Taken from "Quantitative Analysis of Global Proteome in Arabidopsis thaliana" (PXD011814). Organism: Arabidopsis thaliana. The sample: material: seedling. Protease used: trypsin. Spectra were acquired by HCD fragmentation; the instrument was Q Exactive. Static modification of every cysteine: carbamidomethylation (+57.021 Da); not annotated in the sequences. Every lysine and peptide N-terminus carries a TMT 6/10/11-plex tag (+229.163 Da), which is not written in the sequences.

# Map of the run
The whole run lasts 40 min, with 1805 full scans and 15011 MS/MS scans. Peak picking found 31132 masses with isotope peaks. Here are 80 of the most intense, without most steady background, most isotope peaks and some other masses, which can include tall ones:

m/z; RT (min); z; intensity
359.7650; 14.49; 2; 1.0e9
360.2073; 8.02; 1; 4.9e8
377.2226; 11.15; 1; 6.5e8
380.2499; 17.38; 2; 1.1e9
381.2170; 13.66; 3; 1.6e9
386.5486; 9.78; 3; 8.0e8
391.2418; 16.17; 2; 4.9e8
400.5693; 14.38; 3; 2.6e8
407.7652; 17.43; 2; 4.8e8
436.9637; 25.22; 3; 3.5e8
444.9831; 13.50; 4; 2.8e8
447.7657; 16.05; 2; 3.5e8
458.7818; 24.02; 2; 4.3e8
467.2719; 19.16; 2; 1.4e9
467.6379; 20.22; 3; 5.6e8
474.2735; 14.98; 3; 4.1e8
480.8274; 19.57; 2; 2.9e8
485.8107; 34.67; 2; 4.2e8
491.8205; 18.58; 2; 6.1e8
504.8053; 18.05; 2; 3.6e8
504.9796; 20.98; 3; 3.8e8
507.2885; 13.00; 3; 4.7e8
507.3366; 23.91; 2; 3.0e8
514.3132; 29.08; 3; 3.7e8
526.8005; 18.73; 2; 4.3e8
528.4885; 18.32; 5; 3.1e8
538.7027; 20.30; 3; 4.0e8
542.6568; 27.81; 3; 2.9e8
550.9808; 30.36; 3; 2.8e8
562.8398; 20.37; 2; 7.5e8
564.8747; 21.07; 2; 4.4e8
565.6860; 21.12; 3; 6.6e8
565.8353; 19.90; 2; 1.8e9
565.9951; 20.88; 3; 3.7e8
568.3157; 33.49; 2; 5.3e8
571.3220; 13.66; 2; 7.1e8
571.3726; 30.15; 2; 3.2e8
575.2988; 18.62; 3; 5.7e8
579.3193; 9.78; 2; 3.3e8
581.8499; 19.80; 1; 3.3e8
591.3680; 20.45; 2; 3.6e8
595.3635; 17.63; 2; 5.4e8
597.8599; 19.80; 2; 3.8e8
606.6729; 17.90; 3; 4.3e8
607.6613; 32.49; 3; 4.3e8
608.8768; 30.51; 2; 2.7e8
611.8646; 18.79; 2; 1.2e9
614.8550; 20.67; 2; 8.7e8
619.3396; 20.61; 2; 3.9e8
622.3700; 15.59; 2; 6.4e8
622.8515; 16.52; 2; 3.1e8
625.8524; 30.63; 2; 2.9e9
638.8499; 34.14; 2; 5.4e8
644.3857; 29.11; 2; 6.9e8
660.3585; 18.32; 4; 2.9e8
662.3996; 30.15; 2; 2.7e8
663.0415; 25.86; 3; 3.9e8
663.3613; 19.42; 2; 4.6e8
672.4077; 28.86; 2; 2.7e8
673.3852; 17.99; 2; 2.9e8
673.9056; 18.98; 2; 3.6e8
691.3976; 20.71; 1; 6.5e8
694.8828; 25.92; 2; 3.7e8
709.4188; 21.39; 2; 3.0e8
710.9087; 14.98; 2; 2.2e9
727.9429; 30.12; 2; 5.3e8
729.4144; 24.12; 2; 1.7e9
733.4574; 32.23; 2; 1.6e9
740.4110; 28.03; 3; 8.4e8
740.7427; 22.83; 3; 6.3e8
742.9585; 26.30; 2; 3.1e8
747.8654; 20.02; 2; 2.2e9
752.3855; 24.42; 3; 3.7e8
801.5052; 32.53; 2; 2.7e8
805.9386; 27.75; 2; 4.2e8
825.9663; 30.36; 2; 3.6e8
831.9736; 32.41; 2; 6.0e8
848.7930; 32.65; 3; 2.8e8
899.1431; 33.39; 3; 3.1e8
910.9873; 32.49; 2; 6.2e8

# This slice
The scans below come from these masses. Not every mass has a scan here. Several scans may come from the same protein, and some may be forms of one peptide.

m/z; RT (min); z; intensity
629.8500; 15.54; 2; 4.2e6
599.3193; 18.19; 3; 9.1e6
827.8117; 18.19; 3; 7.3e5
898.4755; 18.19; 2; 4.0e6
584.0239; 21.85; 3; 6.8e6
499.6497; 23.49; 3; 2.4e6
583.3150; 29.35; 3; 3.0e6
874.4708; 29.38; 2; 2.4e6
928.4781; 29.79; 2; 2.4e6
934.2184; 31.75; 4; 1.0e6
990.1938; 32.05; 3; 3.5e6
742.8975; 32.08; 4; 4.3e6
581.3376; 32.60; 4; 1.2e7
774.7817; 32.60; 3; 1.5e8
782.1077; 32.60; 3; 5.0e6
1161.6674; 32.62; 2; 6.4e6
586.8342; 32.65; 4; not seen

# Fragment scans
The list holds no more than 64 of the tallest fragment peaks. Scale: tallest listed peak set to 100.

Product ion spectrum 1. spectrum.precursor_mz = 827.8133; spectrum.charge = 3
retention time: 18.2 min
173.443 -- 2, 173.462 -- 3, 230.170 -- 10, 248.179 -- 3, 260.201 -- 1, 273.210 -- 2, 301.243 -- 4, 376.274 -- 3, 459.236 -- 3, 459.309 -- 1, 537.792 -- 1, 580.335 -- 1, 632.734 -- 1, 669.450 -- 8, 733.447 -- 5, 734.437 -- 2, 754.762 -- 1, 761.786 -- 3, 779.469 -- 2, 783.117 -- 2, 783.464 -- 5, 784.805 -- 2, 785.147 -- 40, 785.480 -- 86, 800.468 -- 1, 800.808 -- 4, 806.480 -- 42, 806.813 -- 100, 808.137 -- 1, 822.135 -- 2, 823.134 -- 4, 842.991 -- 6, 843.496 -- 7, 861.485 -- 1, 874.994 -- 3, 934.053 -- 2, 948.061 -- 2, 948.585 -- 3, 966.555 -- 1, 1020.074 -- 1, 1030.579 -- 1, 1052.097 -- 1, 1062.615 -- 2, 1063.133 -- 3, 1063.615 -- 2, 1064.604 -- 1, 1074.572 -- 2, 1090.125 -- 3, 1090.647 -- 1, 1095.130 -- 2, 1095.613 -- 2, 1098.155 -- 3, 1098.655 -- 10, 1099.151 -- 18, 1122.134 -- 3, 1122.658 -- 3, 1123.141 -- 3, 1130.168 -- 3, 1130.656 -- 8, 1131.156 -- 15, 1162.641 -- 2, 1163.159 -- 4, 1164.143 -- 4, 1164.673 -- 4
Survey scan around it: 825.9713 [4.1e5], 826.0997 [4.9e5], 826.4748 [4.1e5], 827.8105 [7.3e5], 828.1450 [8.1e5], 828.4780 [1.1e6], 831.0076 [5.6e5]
Candidate: NDEKELM(ox)GKPLM(ox)K
Conf.: 90%
Peak assignments:
230.170 → intact tag
376.274 → y1
459.236 → b2
459.309 → y2-CH4SO
537.792 → b5(2+)
669.450 → y4-CH4SO
733.447 → y4
806.480 → precursor-CH4SO(3+)
806.813 → precursor-CH4SO(3+)+i
822.135 → precursor-NH3(3+)
874.994 → b9(2+)
1074.572 → b5

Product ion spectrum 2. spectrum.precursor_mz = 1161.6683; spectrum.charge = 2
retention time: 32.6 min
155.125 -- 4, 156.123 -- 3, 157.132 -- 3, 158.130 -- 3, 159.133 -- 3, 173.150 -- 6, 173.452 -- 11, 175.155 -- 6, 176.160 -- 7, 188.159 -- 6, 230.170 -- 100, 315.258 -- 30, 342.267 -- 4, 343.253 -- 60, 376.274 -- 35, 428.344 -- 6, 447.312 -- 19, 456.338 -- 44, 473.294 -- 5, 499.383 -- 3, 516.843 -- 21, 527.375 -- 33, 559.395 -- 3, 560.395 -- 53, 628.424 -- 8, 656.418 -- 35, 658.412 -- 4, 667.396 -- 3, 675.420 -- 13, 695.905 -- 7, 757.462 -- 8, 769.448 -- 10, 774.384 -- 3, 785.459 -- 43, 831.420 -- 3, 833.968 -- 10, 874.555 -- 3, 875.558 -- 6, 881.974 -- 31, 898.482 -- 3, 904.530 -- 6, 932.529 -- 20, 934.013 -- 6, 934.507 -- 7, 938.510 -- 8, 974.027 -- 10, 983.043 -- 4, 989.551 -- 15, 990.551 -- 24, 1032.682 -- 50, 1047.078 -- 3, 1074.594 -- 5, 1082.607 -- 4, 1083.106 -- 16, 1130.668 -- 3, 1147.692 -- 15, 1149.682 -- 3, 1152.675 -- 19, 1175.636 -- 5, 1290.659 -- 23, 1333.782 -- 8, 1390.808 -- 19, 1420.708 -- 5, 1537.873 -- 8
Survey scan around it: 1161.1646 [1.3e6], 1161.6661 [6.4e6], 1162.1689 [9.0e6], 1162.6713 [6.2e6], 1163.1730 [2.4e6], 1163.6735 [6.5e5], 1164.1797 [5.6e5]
Candidate: ILAEEFGWDKDLAK
Conf.: 99%
Peak assignments:
230.170 → intact tag
315.258 → a1
343.253 → b1
376.274 → y1
428.344 → a2
447.312 → y2
456.338 → b2
473.294 → int. DK
499.383 → a3
527.375 → b3
560.395 → y3
628.424 → a4
656.418 → b4
667.396 → y7(2+)
675.420 → y4
695.905 → y8(2+)
757.462 → a5
769.448 → y9(2+)
785.459 → b5
833.968 → y10(2+)
881.974 → b11(2+)
898.482 → y11(2+)
904.530 → a6
932.529 → b6
934.013 → y12(2+)
934.507 → y12(2+)+i
938.510 → b12(2+)
974.027 → b13(2+)
989.551 → b7
990.551 → y13(2+)
1032.682 → y5
1130.668 → y6-NH3
1147.692 → y6
1152.675 → precursor-H2O(2+)
1175.636 → b8
1290.659 → b9
1333.782 → y7
1390.808 → y8
1537.873 → y9

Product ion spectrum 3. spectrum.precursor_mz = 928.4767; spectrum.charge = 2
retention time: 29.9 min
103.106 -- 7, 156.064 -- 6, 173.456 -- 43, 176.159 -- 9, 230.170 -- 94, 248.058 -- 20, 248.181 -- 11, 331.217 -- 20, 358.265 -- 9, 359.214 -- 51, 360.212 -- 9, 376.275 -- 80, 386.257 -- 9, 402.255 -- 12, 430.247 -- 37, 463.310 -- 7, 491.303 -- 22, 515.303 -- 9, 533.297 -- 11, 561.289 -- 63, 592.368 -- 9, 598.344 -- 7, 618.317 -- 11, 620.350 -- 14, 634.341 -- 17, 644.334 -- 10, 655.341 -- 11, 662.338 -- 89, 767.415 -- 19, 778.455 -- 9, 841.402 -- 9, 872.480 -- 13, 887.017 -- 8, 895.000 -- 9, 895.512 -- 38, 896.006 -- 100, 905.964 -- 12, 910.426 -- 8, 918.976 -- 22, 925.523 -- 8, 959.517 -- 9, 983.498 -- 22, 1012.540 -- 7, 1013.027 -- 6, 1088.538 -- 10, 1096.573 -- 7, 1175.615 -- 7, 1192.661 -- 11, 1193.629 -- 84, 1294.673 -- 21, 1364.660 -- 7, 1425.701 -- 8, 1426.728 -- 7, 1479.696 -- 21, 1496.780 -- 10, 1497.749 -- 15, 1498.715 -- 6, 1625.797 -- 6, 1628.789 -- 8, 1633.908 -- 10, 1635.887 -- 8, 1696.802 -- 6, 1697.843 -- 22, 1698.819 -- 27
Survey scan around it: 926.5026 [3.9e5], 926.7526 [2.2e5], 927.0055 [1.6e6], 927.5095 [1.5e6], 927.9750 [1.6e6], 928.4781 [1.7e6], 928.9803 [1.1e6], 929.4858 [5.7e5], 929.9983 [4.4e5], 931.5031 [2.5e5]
Candidate: EAMTPLSEFEDK isolated at M+1
Conf.: 90%
Peak assignments:
230.170 → intact tag
331.217 → a1
358.265 → y1-H2O
359.214 → b1
376.275 → y1
402.255 → a2
430.247 → b2
491.303 → y2
533.297 → a3
561.289 → b3
620.350 → y3
634.341 → a4
644.334 → b4-H2O
662.338 → b4
767.415 → y4
872.480 → b6
918.976 → precursor-H2O(2+)
959.517 → b7
983.498 → y6
1088.538 → b8
1096.573 → y7
1175.615 → y8-H2O
1193.629 → y8
1294.673 → y9
1364.660 → b10
1425.701 → y10
1479.696 → b11
1496.780 → y11

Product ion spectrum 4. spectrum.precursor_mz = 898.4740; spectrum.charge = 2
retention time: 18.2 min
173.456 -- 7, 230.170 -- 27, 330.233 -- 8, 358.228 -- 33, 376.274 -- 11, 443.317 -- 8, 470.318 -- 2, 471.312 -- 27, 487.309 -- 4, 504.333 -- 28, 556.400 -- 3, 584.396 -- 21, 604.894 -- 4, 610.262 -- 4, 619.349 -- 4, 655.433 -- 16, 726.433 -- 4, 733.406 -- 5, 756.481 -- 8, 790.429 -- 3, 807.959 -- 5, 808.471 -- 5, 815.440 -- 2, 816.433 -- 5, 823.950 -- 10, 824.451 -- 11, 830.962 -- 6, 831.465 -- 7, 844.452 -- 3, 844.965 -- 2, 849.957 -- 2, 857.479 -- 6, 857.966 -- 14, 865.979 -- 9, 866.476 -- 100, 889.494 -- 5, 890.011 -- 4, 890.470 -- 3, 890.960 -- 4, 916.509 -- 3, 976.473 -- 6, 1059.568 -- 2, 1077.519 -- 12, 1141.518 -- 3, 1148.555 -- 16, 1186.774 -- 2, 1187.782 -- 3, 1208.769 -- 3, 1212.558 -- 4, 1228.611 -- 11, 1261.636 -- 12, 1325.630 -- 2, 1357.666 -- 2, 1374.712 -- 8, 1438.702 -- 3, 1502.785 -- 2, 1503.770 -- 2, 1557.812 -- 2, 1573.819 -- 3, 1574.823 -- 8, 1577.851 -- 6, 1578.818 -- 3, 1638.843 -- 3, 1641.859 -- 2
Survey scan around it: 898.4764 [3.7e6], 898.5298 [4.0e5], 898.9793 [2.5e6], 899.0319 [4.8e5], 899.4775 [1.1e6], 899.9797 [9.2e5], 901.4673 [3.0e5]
Candidate: QIIATCM(ox)NDQK
Conf.: 99%
Peak assignments:
230.170 → intact tag
330.233 → a1
358.228 → b1
376.274 → y1
443.317 → a2
471.312 → b2
487.309 → y2-NH3
504.333 → y2
556.400 → a3
584.396 → b3
655.433 → b4
733.406 → y4
756.481 → b5
866.476 → precursor-CH4SO(2+)
916.509 → b6
976.473 → y6-CH4SO
1077.519 → y7-CH4SO
1141.518 → y7
1148.555 → y8-CH4SO
1212.558 → y8
1228.611 → b9-CH4SO
1261.636 → y9-CH4SO
1325.630 → y9

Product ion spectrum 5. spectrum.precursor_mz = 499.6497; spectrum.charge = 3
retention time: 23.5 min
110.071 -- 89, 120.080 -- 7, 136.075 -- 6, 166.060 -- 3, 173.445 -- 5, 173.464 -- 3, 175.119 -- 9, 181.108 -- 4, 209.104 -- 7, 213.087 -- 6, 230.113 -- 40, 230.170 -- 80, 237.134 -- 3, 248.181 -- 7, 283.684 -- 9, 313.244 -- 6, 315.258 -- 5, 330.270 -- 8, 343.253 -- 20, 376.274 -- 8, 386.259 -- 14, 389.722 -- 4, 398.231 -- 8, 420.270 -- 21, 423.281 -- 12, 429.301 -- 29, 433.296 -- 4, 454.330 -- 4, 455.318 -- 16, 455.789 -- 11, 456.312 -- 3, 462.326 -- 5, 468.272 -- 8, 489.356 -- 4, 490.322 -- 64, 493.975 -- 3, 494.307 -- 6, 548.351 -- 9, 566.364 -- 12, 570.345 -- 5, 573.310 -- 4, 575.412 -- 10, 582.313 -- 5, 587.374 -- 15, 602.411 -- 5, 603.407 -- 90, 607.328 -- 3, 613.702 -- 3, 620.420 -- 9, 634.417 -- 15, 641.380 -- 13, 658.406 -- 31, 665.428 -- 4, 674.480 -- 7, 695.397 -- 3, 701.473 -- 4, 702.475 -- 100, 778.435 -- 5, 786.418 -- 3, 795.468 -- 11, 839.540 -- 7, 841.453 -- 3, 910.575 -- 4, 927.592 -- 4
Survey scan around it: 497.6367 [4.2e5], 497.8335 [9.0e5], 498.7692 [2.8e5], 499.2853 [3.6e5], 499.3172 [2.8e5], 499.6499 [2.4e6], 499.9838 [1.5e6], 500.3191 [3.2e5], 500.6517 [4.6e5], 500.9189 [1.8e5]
Candidate: none found

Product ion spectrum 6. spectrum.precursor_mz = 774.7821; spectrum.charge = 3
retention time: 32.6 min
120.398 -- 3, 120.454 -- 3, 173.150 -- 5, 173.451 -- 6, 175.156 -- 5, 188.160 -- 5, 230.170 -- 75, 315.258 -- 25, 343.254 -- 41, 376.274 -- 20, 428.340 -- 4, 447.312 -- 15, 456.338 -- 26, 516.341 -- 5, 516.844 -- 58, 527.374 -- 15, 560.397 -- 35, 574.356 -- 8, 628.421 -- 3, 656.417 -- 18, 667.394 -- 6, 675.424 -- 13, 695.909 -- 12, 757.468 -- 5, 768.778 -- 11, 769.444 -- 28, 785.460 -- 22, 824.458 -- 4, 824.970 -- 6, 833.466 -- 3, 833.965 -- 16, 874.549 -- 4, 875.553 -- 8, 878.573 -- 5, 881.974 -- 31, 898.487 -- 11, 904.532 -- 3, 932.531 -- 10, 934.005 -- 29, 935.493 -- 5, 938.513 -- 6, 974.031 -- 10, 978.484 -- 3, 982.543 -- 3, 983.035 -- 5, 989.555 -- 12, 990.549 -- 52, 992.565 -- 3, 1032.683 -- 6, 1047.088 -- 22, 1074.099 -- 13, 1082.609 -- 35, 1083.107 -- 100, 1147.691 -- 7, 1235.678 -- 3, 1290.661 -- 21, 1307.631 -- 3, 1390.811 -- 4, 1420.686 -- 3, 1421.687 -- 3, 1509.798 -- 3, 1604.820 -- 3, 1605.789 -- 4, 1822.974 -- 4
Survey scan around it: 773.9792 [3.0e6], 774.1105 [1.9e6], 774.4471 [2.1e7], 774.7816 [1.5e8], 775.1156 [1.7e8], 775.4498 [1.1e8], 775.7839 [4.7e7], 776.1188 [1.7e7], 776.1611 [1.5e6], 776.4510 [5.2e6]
Same neutral mass as scan 2, in a different charge state and at about the same time. Recurring here: scan 2's y7(2+), y8, y8(2+), y9(2+), y10(2+), y11(2+), y12(2+) and y13(2+).
Candidate: ILAEEFGWDKDLAK
Conf.: 99%
Peak assignments:
230.170 → intact tag
315.258 → a1
343.254 → b1
376.274 → y1
428.340 → a2
447.312 → y2
456.338 → b2
516.844 → y5(2+)
527.374 → b3
560.397 → y3
574.356 → y6(2+)
628.421 → a4
656.417 → b4
667.394 → y7(2+)
675.424 → y4
695.909 → y8(2+)
757.468 → a5
768.778 → precursor-H2O(3+)
769.444 → y9(2+)
785.460 → b5
824.458 → b10(2+)
824.970 → y10-H2O(2+)
833.965 → y10(2+)
881.974 → b11(2+)
898.487 → y11(2+)
904.532 → a6
932.531 → b6
934.005 → y12(2+)
938.513 → b12(2+)
974.031 → b13(2+)
989.555 → b7
990.549 → y13(2+)
1032.683 → y5
1290.661 → b9
1390.811 → y8

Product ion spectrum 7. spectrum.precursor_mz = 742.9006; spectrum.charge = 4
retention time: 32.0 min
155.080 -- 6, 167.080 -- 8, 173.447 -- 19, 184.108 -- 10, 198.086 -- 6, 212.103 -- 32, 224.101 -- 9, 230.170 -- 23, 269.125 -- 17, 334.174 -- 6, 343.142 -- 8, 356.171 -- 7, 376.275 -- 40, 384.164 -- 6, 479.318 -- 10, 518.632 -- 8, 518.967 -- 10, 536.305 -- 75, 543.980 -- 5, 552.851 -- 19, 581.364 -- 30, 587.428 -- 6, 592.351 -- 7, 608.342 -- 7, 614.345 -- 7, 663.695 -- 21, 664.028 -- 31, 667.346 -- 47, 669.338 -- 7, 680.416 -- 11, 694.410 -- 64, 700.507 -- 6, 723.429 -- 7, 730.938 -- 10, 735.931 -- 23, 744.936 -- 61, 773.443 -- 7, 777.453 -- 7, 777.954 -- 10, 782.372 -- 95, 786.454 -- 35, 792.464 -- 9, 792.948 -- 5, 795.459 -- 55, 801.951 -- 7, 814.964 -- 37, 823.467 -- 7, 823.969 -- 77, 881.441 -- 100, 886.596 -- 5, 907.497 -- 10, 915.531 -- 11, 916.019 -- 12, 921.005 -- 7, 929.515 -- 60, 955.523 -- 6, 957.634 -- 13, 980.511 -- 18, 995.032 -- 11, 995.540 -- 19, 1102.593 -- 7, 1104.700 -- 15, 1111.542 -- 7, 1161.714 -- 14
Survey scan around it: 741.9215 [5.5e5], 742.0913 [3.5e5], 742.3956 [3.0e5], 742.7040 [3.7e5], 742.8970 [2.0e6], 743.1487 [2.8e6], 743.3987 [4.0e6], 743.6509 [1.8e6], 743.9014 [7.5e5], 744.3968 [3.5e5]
Candidate: KIWAFGPETTGPNMVVDMCK
Conf.: 99%
Peak assignments:
155.080 → int. GP
184.108 → int. PN-CO
212.103 → int. PN
230.170 → intact tag
269.125 → int. GPN
334.174 → y3(2+)
343.142 → int. PNM
376.275 → y1
479.318 → b4(2+)
536.305 → y2
552.851 → b5(2+)
581.364 → b6(2+)
587.428 → b1
667.346 → y3
694.410 → b8(2+)
700.507 → b2
735.931 → b9-H2O(2+)
744.936 → b9(2+)
782.372 → y4
786.454 → b10-H2O(2+)
795.459 → b10(2+)
814.964 → b11-H2O(2+)
823.969 → b11(2+)
881.441 → y5
886.596 → b3
921.005 → b13-NH3(2+)
929.515 → b13(2+)
957.634 → b4
980.511 → y6
995.032 → b14(2+)
995.540 → b14(2+)+i
1104.700 → b5
1111.542 → y7
1161.714 → b6

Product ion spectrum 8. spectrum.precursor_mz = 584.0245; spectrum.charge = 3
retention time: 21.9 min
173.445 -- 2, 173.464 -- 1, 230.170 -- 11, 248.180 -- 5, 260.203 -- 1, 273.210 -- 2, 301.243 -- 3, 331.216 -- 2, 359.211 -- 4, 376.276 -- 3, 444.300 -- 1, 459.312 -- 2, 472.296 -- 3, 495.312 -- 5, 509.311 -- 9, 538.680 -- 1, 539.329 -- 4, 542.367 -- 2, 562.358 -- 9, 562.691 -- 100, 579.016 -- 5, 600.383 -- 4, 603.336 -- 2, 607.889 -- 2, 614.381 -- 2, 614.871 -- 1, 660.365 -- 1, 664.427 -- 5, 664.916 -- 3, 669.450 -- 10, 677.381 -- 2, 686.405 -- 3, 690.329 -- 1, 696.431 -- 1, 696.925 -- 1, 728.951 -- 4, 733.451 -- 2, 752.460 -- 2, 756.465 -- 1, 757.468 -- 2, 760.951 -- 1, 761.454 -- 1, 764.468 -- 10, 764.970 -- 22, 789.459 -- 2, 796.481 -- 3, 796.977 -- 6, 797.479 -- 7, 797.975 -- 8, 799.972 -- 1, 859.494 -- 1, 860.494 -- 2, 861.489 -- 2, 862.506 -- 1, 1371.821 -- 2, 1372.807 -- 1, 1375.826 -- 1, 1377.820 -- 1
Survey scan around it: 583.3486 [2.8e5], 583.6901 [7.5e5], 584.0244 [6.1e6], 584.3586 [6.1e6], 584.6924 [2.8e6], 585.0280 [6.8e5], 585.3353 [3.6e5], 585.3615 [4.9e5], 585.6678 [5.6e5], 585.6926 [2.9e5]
Relative to scan 1, this peptide measures about 731.37 Da lighter. Recurring here: scan 1's y1 and y4. Moved by the same mass, divided by the ion's charge: scan 1's b9(2+) to 509.311 (b5(2+) here).
Candidate: ELMGKPLM(ox)K
Conf.: 90%
Peak assignments:
230.170 → intact tag
331.216 → a1
359.211 → b1
376.276 → y1
444.300 → a2
459.312 → y2-CH4SO
472.296 → b2
509.311 → b5(2+)
562.691 → precursor-CH4SO(3+)
603.336 → b3
614.381 → b7(2+)
660.365 → b4
664.427 → y8-CH4SO(2+)
669.450 → y4-CH4SO
696.431 → y8(2+)
733.451 → y4

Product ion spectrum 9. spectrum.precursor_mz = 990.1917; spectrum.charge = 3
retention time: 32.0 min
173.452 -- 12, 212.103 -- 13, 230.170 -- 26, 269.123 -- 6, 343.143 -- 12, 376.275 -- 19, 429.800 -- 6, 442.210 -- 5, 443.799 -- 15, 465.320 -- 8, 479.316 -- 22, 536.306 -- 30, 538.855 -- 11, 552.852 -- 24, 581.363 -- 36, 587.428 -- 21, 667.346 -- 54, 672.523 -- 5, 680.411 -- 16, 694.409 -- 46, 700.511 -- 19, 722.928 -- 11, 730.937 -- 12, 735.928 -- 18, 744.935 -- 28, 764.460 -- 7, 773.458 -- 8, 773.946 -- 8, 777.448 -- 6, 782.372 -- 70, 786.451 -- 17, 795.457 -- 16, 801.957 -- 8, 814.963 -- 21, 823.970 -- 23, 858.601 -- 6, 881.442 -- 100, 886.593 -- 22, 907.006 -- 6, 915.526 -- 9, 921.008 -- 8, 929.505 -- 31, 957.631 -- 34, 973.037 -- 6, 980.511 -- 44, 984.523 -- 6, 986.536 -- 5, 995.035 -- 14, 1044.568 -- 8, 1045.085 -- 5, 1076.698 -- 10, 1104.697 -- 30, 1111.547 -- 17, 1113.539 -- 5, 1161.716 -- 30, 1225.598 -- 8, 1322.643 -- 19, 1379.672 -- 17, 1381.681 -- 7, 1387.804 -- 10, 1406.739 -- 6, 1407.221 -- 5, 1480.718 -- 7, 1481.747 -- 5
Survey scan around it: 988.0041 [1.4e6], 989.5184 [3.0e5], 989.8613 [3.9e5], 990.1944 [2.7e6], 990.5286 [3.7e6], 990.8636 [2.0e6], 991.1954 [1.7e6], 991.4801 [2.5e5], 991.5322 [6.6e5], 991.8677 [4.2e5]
Same neutral mass as scan 7, at another charge and at about the same time. Recurring here: scan 7's b14(2+), y1, y2, y3, y4, y5, y6 and y7.
Candidate: KIWAFGPETTGPNMVVDMCK
Conf.: 99%
Peak assignments:
212.103 → int. PN
230.170 → intact tag
269.123 → int. GPN
343.143 → int. PNM
376.275 → y1
442.210 → int. PNMV
443.799 → b3(2+)
479.316 → b4(2+)
536.306 → y2
552.852 → b5(2+)
581.363 → b6(2+)
587.428 → b1
667.346 → y3
672.523 → a2
694.409 → b8(2+)
700.511 → b2
735.928 → b9-H2O(2+)
744.935 → b9(2+)
782.372 → y4
786.451 → b10-H2O(2+)
795.457 → b10(2+)
814.963 → b11-H2O(2+)
823.970 → b11(2+)
858.601 → a3
881.442 → y5
886.593 → b3
921.008 → b13-NH3(2+)
957.631 → b4
980.511 → y6
984.523 → precursor-NH3(3+)
995.035 → b14(2+)
1044.568 → b15(2+)
1076.698 → a5
1104.697 → b5
1111.547 → y7
1161.716 → b6
1225.598 → y8
1322.643 → y9
1379.672 → y10
1387.804 → b8
1480.718 → y11

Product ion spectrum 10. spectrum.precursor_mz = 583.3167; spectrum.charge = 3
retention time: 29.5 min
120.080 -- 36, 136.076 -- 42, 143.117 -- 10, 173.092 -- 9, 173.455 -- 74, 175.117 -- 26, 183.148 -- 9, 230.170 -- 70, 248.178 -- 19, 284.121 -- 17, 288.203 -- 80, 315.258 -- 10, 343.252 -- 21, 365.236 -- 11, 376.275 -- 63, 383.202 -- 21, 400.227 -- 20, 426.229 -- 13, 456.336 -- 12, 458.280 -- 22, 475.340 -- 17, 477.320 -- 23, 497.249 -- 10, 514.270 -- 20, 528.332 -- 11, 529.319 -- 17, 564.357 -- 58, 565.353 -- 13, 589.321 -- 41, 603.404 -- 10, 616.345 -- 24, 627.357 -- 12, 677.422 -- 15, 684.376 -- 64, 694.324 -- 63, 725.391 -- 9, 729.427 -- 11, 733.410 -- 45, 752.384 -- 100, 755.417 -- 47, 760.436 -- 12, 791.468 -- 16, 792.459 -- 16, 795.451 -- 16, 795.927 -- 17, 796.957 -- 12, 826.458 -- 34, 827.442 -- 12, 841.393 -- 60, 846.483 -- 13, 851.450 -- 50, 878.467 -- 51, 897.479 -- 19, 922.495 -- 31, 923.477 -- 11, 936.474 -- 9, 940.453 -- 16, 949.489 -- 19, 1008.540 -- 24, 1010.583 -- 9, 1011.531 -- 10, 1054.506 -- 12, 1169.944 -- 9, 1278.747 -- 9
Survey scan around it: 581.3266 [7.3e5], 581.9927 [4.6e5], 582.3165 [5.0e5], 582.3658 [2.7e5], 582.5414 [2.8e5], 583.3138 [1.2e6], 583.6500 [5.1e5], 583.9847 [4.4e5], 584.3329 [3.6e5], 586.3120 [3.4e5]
Candidate: LDMYVAAAGINPQR
Conf.: 99%
Peak assignments:
136.076 → imm. Y
175.117 → y1
230.170 → intact tag
315.258 → a1
343.252 → b1
383.202 → y3-NH3
400.227 → y3
458.280 → b2
497.249 → y4-NH3
514.270 → y4
589.321 → b3
627.357 → y5
684.376 → y6
752.384 → b4
755.417 → y7
826.458 → y8
851.450 → b5
897.479 → y9
922.495 → b6

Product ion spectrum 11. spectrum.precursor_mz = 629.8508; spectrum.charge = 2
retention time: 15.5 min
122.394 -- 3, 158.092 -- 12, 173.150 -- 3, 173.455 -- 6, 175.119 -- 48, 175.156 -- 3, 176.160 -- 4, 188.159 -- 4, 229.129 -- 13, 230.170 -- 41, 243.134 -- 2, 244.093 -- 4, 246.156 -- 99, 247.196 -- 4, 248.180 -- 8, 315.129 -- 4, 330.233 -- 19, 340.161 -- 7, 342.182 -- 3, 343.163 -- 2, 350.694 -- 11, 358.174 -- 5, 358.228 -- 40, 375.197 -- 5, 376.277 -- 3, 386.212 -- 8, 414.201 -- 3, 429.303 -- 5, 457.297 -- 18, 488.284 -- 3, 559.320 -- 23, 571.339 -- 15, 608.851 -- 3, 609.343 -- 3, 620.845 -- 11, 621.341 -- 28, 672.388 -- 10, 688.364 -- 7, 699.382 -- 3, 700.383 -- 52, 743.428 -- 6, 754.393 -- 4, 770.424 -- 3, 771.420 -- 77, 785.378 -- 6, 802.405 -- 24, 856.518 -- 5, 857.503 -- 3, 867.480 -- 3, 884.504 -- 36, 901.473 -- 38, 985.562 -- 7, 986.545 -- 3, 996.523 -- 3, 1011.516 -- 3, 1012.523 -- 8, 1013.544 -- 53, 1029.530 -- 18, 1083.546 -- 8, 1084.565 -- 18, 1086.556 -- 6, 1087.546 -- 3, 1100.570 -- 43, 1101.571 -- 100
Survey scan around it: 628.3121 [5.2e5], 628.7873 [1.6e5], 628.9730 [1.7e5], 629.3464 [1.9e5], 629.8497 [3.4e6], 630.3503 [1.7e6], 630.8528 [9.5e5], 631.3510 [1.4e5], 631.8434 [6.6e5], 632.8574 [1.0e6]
Candidate: QVNEAIEAR
Conf.: 99%
Peak assignments:
158.092 → y1-NH3
175.119 → y1
229.129 → y2-NH3
230.170 → intact tag
243.134 → int. IE
244.093 → int. NE
246.156 → y2
315.129 → int. NEA
330.233 → a1
343.163 → int. VNE
358.174 → y3-NH3
358.228 → b1
375.197 → y3
414.201 → int. VNEA
429.303 → a2
457.297 → b2
488.284 → y4
559.320 → y5
571.339 → b3
620.845 → precursor-H2O(2+)
621.341 → precursor-NH3(2+)
672.388 → a4
688.364 → y6
700.383 → b4
743.428 → a5
754.393 → b5-NH3
771.420 → b5
785.378 → y7-NH3
802.405 → y7
867.480 → b6-NH3
884.504 → b6
901.473 → y8
996.523 → b7-NH3
1013.544 → b7

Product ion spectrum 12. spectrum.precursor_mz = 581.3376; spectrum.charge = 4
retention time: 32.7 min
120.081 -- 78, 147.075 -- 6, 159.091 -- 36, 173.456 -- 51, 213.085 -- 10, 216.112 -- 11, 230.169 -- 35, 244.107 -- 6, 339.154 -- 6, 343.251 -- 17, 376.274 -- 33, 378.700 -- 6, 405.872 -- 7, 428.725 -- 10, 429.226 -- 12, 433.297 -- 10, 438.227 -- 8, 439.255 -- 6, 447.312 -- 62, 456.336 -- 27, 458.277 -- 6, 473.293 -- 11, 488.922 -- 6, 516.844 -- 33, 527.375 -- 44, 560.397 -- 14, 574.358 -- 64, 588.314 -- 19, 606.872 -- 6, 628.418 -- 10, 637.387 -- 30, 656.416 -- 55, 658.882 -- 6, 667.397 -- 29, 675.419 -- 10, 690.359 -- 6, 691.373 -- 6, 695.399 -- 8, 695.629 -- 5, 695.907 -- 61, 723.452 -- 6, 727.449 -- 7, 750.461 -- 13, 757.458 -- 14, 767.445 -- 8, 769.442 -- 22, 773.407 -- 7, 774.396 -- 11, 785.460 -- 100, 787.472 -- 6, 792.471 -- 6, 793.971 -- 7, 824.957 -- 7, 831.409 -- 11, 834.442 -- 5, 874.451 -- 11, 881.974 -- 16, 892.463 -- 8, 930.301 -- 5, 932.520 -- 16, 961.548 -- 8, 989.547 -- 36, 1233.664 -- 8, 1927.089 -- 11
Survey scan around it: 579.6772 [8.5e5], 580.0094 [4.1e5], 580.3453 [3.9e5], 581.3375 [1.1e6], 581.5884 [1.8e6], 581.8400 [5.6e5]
The same neutral mass as scan 2, at another charge and at about the same time. Recurring here: scan 2's b11(2+), y1, y2, y3, y4, y7(2+), y8(2+) and y9(2+).
Candidate: ILAEEFGWDKDLAK
Conf.: 99%
Peak assignments:
120.081 → imm. F
159.091 → imm. W
216.112 → int. GW-CO
230.169 → intact tag
244.107 → int. GW
343.251 → b1
376.274 → y1
447.312 → y2
456.336 → b2
473.293 → int. DK
516.844 → y5(2+)
527.375 → b3
560.397 → y3
574.358 → y6(2+)
588.314 → int. DKD
628.418 → a4
656.416 → b4
658.882 → y7-NH3(2+)
667.397 → y7(2+)
675.419 → y4
695.907 → y8(2+)
767.445 → b5-H2O
769.442 → y9(2+)
774.396 → int. WDKD
785.460 → b5
824.957 → y10-H2O(2+)
881.974 → b11(2+)
932.520 → b6
961.548 → a7
989.547 → b7

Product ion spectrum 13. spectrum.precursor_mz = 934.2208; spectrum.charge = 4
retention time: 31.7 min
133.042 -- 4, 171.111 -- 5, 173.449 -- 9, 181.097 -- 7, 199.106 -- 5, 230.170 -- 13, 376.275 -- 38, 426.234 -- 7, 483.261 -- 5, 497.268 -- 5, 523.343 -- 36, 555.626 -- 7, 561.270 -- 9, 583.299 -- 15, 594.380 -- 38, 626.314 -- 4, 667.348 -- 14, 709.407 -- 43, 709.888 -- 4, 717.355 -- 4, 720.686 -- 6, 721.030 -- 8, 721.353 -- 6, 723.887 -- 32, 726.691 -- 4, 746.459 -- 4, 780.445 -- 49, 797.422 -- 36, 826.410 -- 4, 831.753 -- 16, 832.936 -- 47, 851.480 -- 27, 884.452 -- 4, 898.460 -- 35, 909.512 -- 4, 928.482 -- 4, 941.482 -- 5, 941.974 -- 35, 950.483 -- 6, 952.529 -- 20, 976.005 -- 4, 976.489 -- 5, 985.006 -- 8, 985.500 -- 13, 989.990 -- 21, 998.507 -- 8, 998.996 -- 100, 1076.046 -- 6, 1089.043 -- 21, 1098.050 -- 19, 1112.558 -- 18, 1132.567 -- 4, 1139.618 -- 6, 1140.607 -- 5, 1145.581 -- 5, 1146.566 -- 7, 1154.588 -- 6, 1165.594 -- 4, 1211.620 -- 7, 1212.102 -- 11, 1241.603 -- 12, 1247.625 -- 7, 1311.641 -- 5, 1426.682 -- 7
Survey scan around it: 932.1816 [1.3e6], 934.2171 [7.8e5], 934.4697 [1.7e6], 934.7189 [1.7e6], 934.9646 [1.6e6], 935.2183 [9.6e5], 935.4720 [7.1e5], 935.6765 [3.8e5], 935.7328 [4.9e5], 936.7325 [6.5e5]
Candidate: ESDSCKPAIFAMSNPTLNAECTAADAFK
Conf.: 99%
Peak assignments:
133.042 → imm. C(cam)
171.111 → int. PT-CO
181.097 → int. PT-H2O
199.106 → int. PT
230.170 → intact tag
376.275 → y1
426.234 → int. NPTL
497.268 → int. PTLNA
523.343 → y2
561.270 → b3
583.299 → b6(2+)
594.380 → y3
626.314 → int. PTLNAE
667.348 → b8(2+)
709.407 → y4
723.887 → b9(2+)
780.445 → y5
797.422 → b10(2+)
832.936 → b11(2+)
851.480 → y6
898.460 → b12(2+)
941.974 → b13(2+)
952.529 → y7
989.990 → b14-H2O(2+)
998.996 → b14(2+)
1089.043 → b16-H2O(2+)
1098.050 → b16(2+)
1112.558 → y8
1145.581 → b17-H2O(2+)
1154.588 → b17(2+)
1165.594 → b6
1211.620 → b18(2+)
1241.603 → y9
1311.641 → b20(2+)
1426.682 → y11

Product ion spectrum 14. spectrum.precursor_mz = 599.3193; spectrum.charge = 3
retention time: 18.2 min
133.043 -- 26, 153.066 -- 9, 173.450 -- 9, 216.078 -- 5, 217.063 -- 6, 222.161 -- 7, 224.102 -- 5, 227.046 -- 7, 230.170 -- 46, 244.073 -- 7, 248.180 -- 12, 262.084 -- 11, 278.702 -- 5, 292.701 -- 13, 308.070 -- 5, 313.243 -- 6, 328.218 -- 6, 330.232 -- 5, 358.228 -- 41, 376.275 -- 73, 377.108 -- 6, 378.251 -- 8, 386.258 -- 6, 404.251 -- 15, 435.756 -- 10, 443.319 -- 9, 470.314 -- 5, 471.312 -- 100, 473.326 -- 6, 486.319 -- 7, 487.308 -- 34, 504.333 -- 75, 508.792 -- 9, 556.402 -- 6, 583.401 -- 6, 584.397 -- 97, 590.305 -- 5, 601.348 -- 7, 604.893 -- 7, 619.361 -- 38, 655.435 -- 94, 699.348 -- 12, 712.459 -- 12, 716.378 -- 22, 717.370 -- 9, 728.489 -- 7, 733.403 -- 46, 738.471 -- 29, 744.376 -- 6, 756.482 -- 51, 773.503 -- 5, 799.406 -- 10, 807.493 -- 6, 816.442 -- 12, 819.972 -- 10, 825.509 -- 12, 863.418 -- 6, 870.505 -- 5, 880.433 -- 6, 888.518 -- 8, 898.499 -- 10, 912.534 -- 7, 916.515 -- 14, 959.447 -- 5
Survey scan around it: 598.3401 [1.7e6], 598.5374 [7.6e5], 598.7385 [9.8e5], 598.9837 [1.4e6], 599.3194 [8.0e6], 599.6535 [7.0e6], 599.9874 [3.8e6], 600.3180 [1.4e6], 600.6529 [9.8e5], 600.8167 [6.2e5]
Same neutral mass as scan 4, in a different charge state and at about the same time. Shared peaks include that scan's b2, b3, b4, b5, b6, y1, y2 and y4.
Candidate: QIIATCM(ox)NDQK
Conf.: 99%
Peak assignments:
133.043 → imm. C(cam)
230.170 → intact tag
244.073 → int. TC-H2O
262.084 → int. TC
330.232 → a1
358.228 → b1
376.275 → y1
443.319 → a2
471.312 → b2
486.319 → y2-H2O
487.308 → y2-NH3
504.333 → y2
556.402 → a3
584.397 → b3
601.348 → y3-H2O
619.361 → y3
655.435 → b4
716.378 → y4-NH3
728.489 → a5
733.403 → y4
738.471 → b5-H2O
756.482 → b5
816.442 → y5-CH4SO
863.418 → y5-NH3
880.433 → y5
888.518 → a6
898.499 → b6-H2O
916.515 → b6

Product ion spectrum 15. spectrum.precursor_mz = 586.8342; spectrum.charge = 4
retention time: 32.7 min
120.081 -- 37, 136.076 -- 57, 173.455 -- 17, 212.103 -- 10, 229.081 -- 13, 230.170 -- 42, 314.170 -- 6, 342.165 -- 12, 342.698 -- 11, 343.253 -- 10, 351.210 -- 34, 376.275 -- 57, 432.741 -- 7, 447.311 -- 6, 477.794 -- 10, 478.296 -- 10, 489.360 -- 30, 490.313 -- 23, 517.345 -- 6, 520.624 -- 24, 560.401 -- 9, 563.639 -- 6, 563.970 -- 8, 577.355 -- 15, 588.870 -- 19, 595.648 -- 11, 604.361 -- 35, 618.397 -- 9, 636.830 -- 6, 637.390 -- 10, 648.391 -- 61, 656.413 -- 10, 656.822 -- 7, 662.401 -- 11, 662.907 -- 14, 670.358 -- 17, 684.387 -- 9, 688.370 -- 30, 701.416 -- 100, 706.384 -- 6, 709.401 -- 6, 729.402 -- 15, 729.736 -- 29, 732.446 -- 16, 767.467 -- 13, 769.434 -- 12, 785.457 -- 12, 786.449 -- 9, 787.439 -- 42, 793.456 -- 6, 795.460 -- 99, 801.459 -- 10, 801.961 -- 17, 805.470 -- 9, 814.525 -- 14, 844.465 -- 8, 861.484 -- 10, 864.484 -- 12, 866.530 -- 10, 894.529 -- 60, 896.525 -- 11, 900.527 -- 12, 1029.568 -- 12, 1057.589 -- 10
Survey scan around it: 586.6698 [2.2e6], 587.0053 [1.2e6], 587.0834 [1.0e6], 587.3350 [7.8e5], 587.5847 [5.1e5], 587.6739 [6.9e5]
Candidate: ILAEEFGWDKDLAK with a sodium ion in place of a proton (+21.982 Da) (unlocalised)
Conf.: 40%
Peak assignments:
120.081 → imm. F
230.170 → intact tag
343.253 → b1
376.275 → y1
447.311 → y2
520.624 → y9(3+)
560.401 → y3
563.639 → y10(3+)
563.970 → y10(3+)+i
656.413 → b4
785.457 → b5

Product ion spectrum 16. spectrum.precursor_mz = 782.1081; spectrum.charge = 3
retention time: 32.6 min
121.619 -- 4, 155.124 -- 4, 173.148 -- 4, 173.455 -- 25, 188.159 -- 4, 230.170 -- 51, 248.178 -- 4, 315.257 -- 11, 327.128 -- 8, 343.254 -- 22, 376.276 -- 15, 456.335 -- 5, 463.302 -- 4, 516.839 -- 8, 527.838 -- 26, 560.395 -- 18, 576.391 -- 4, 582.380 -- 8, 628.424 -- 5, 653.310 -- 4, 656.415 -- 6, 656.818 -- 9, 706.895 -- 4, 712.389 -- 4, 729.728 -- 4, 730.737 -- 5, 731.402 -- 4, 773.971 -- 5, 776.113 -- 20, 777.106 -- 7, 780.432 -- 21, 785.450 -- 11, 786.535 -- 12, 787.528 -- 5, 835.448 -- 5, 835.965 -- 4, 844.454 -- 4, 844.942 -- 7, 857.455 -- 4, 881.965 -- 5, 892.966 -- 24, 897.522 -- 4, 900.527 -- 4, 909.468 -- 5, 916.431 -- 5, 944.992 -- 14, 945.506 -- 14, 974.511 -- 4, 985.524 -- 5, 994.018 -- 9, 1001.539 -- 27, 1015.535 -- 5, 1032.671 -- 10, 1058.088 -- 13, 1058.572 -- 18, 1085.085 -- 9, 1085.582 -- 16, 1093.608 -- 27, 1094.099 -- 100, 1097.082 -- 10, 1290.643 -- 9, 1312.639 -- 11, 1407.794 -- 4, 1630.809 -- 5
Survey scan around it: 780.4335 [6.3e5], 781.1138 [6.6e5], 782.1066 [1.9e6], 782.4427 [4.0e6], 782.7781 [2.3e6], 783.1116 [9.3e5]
Against scan 6, the neutral mass is about 21.98 Da heavier. The peaks in common include that scan's b1, b2, b4, b5, y1, y3, y5 and y5(2+). Shifted by that mass, divided by the ion's charge: scan 6's b9 to 1312.639, b10(2+) to 835.448, b11(2+) to 892.966, y8(2+) to 706.895, y9(2+) to 780.432.
Candidate: ILAEEFGWDKDLAK + a sodium ion in place of a proton (+21.982 Da) (site open)
Conf.: 90%
Peak assignments:
230.170 → intact tag
315.257 → a1
343.254 → b1
376.276 → y1
456.335 → b2
516.839 → y5(2+)
560.395 → y3
628.424 → a4
656.415 → b4
706.895 → y8(2+)
776.113 → precursor-H2O(3+)
780.432 → y9(2+)
785.450 → b5
835.448 → b10(2+)
835.965 → y10-H2O(2+)
844.942 → y10(2+)
892.966 → b11(2+)
909.468 → y11(2+)
944.992 → y12(2+)
1001.539 → y13(2+)
1032.671 → y5
1312.639 → b9

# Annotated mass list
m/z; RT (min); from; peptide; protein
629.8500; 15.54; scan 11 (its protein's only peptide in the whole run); QVNEAIEAR; CLPP6 (rests on one peptide)
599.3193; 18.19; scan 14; QIIATCM(ox)NDQK; LOS1
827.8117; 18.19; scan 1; NDEKELM(ox)GKPLM(ox)K; LOS1
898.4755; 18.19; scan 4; QIIATCM(ox)NDQK; LOS1
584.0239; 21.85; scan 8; ELMGKPLM(ox)K; LOS1
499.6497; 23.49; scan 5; not assigned; -
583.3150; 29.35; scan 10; LDMYVAAAGINPQR; NAD-ME2
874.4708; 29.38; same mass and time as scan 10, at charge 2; LDMYVAAAGINPQR; NAD-ME2
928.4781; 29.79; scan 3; EAMTPLSEFEDK isolated at M+1; LOS1
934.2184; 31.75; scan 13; ESDSCKPAIFAMSNPTLNAECTAADAFK; NAD-ME2
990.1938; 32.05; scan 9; KIWAFGPETTGPNMVVDMCK; LOS1
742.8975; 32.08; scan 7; KIWAFGPETTGPNMVVDMCK; LOS1
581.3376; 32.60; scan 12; ILAEEFGWDKDLAK; LOS1
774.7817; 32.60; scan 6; ILAEEFGWDKDLAK; LOS1
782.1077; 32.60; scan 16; ILAEEFGWDKDLAK and a sodium ion in place of a proton (+21.982 Da), position not fixed by the fragments; LOS1
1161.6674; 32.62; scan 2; ILAEEFGWDKDLAK; LOS1
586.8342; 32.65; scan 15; ILAEEFGWDKDLAK and a sodium ion in place of a proton (+21.982 Da), position not fixed by the fragments (only a guess); LOS1, if the peptide is right

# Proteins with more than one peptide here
- Scans 1, 2, 3, 4, 6, 7, 8, 9, 12, 14 and 16: 6 peptides of Elongation factor 2 (LOS1, Q9ASR1). These scans cover residues 281-291, 307-319, 619-652 and 831-842 of its 843 residues. Scan 15 may belong here too.
- Scans 10 and 13: 2 peptides of NAD-dependent malic enzyme 2, mitochondrial (NAD-ME2, Q8L7K9). These scans cover residues 208-221 and 436-463 of its 607 residues.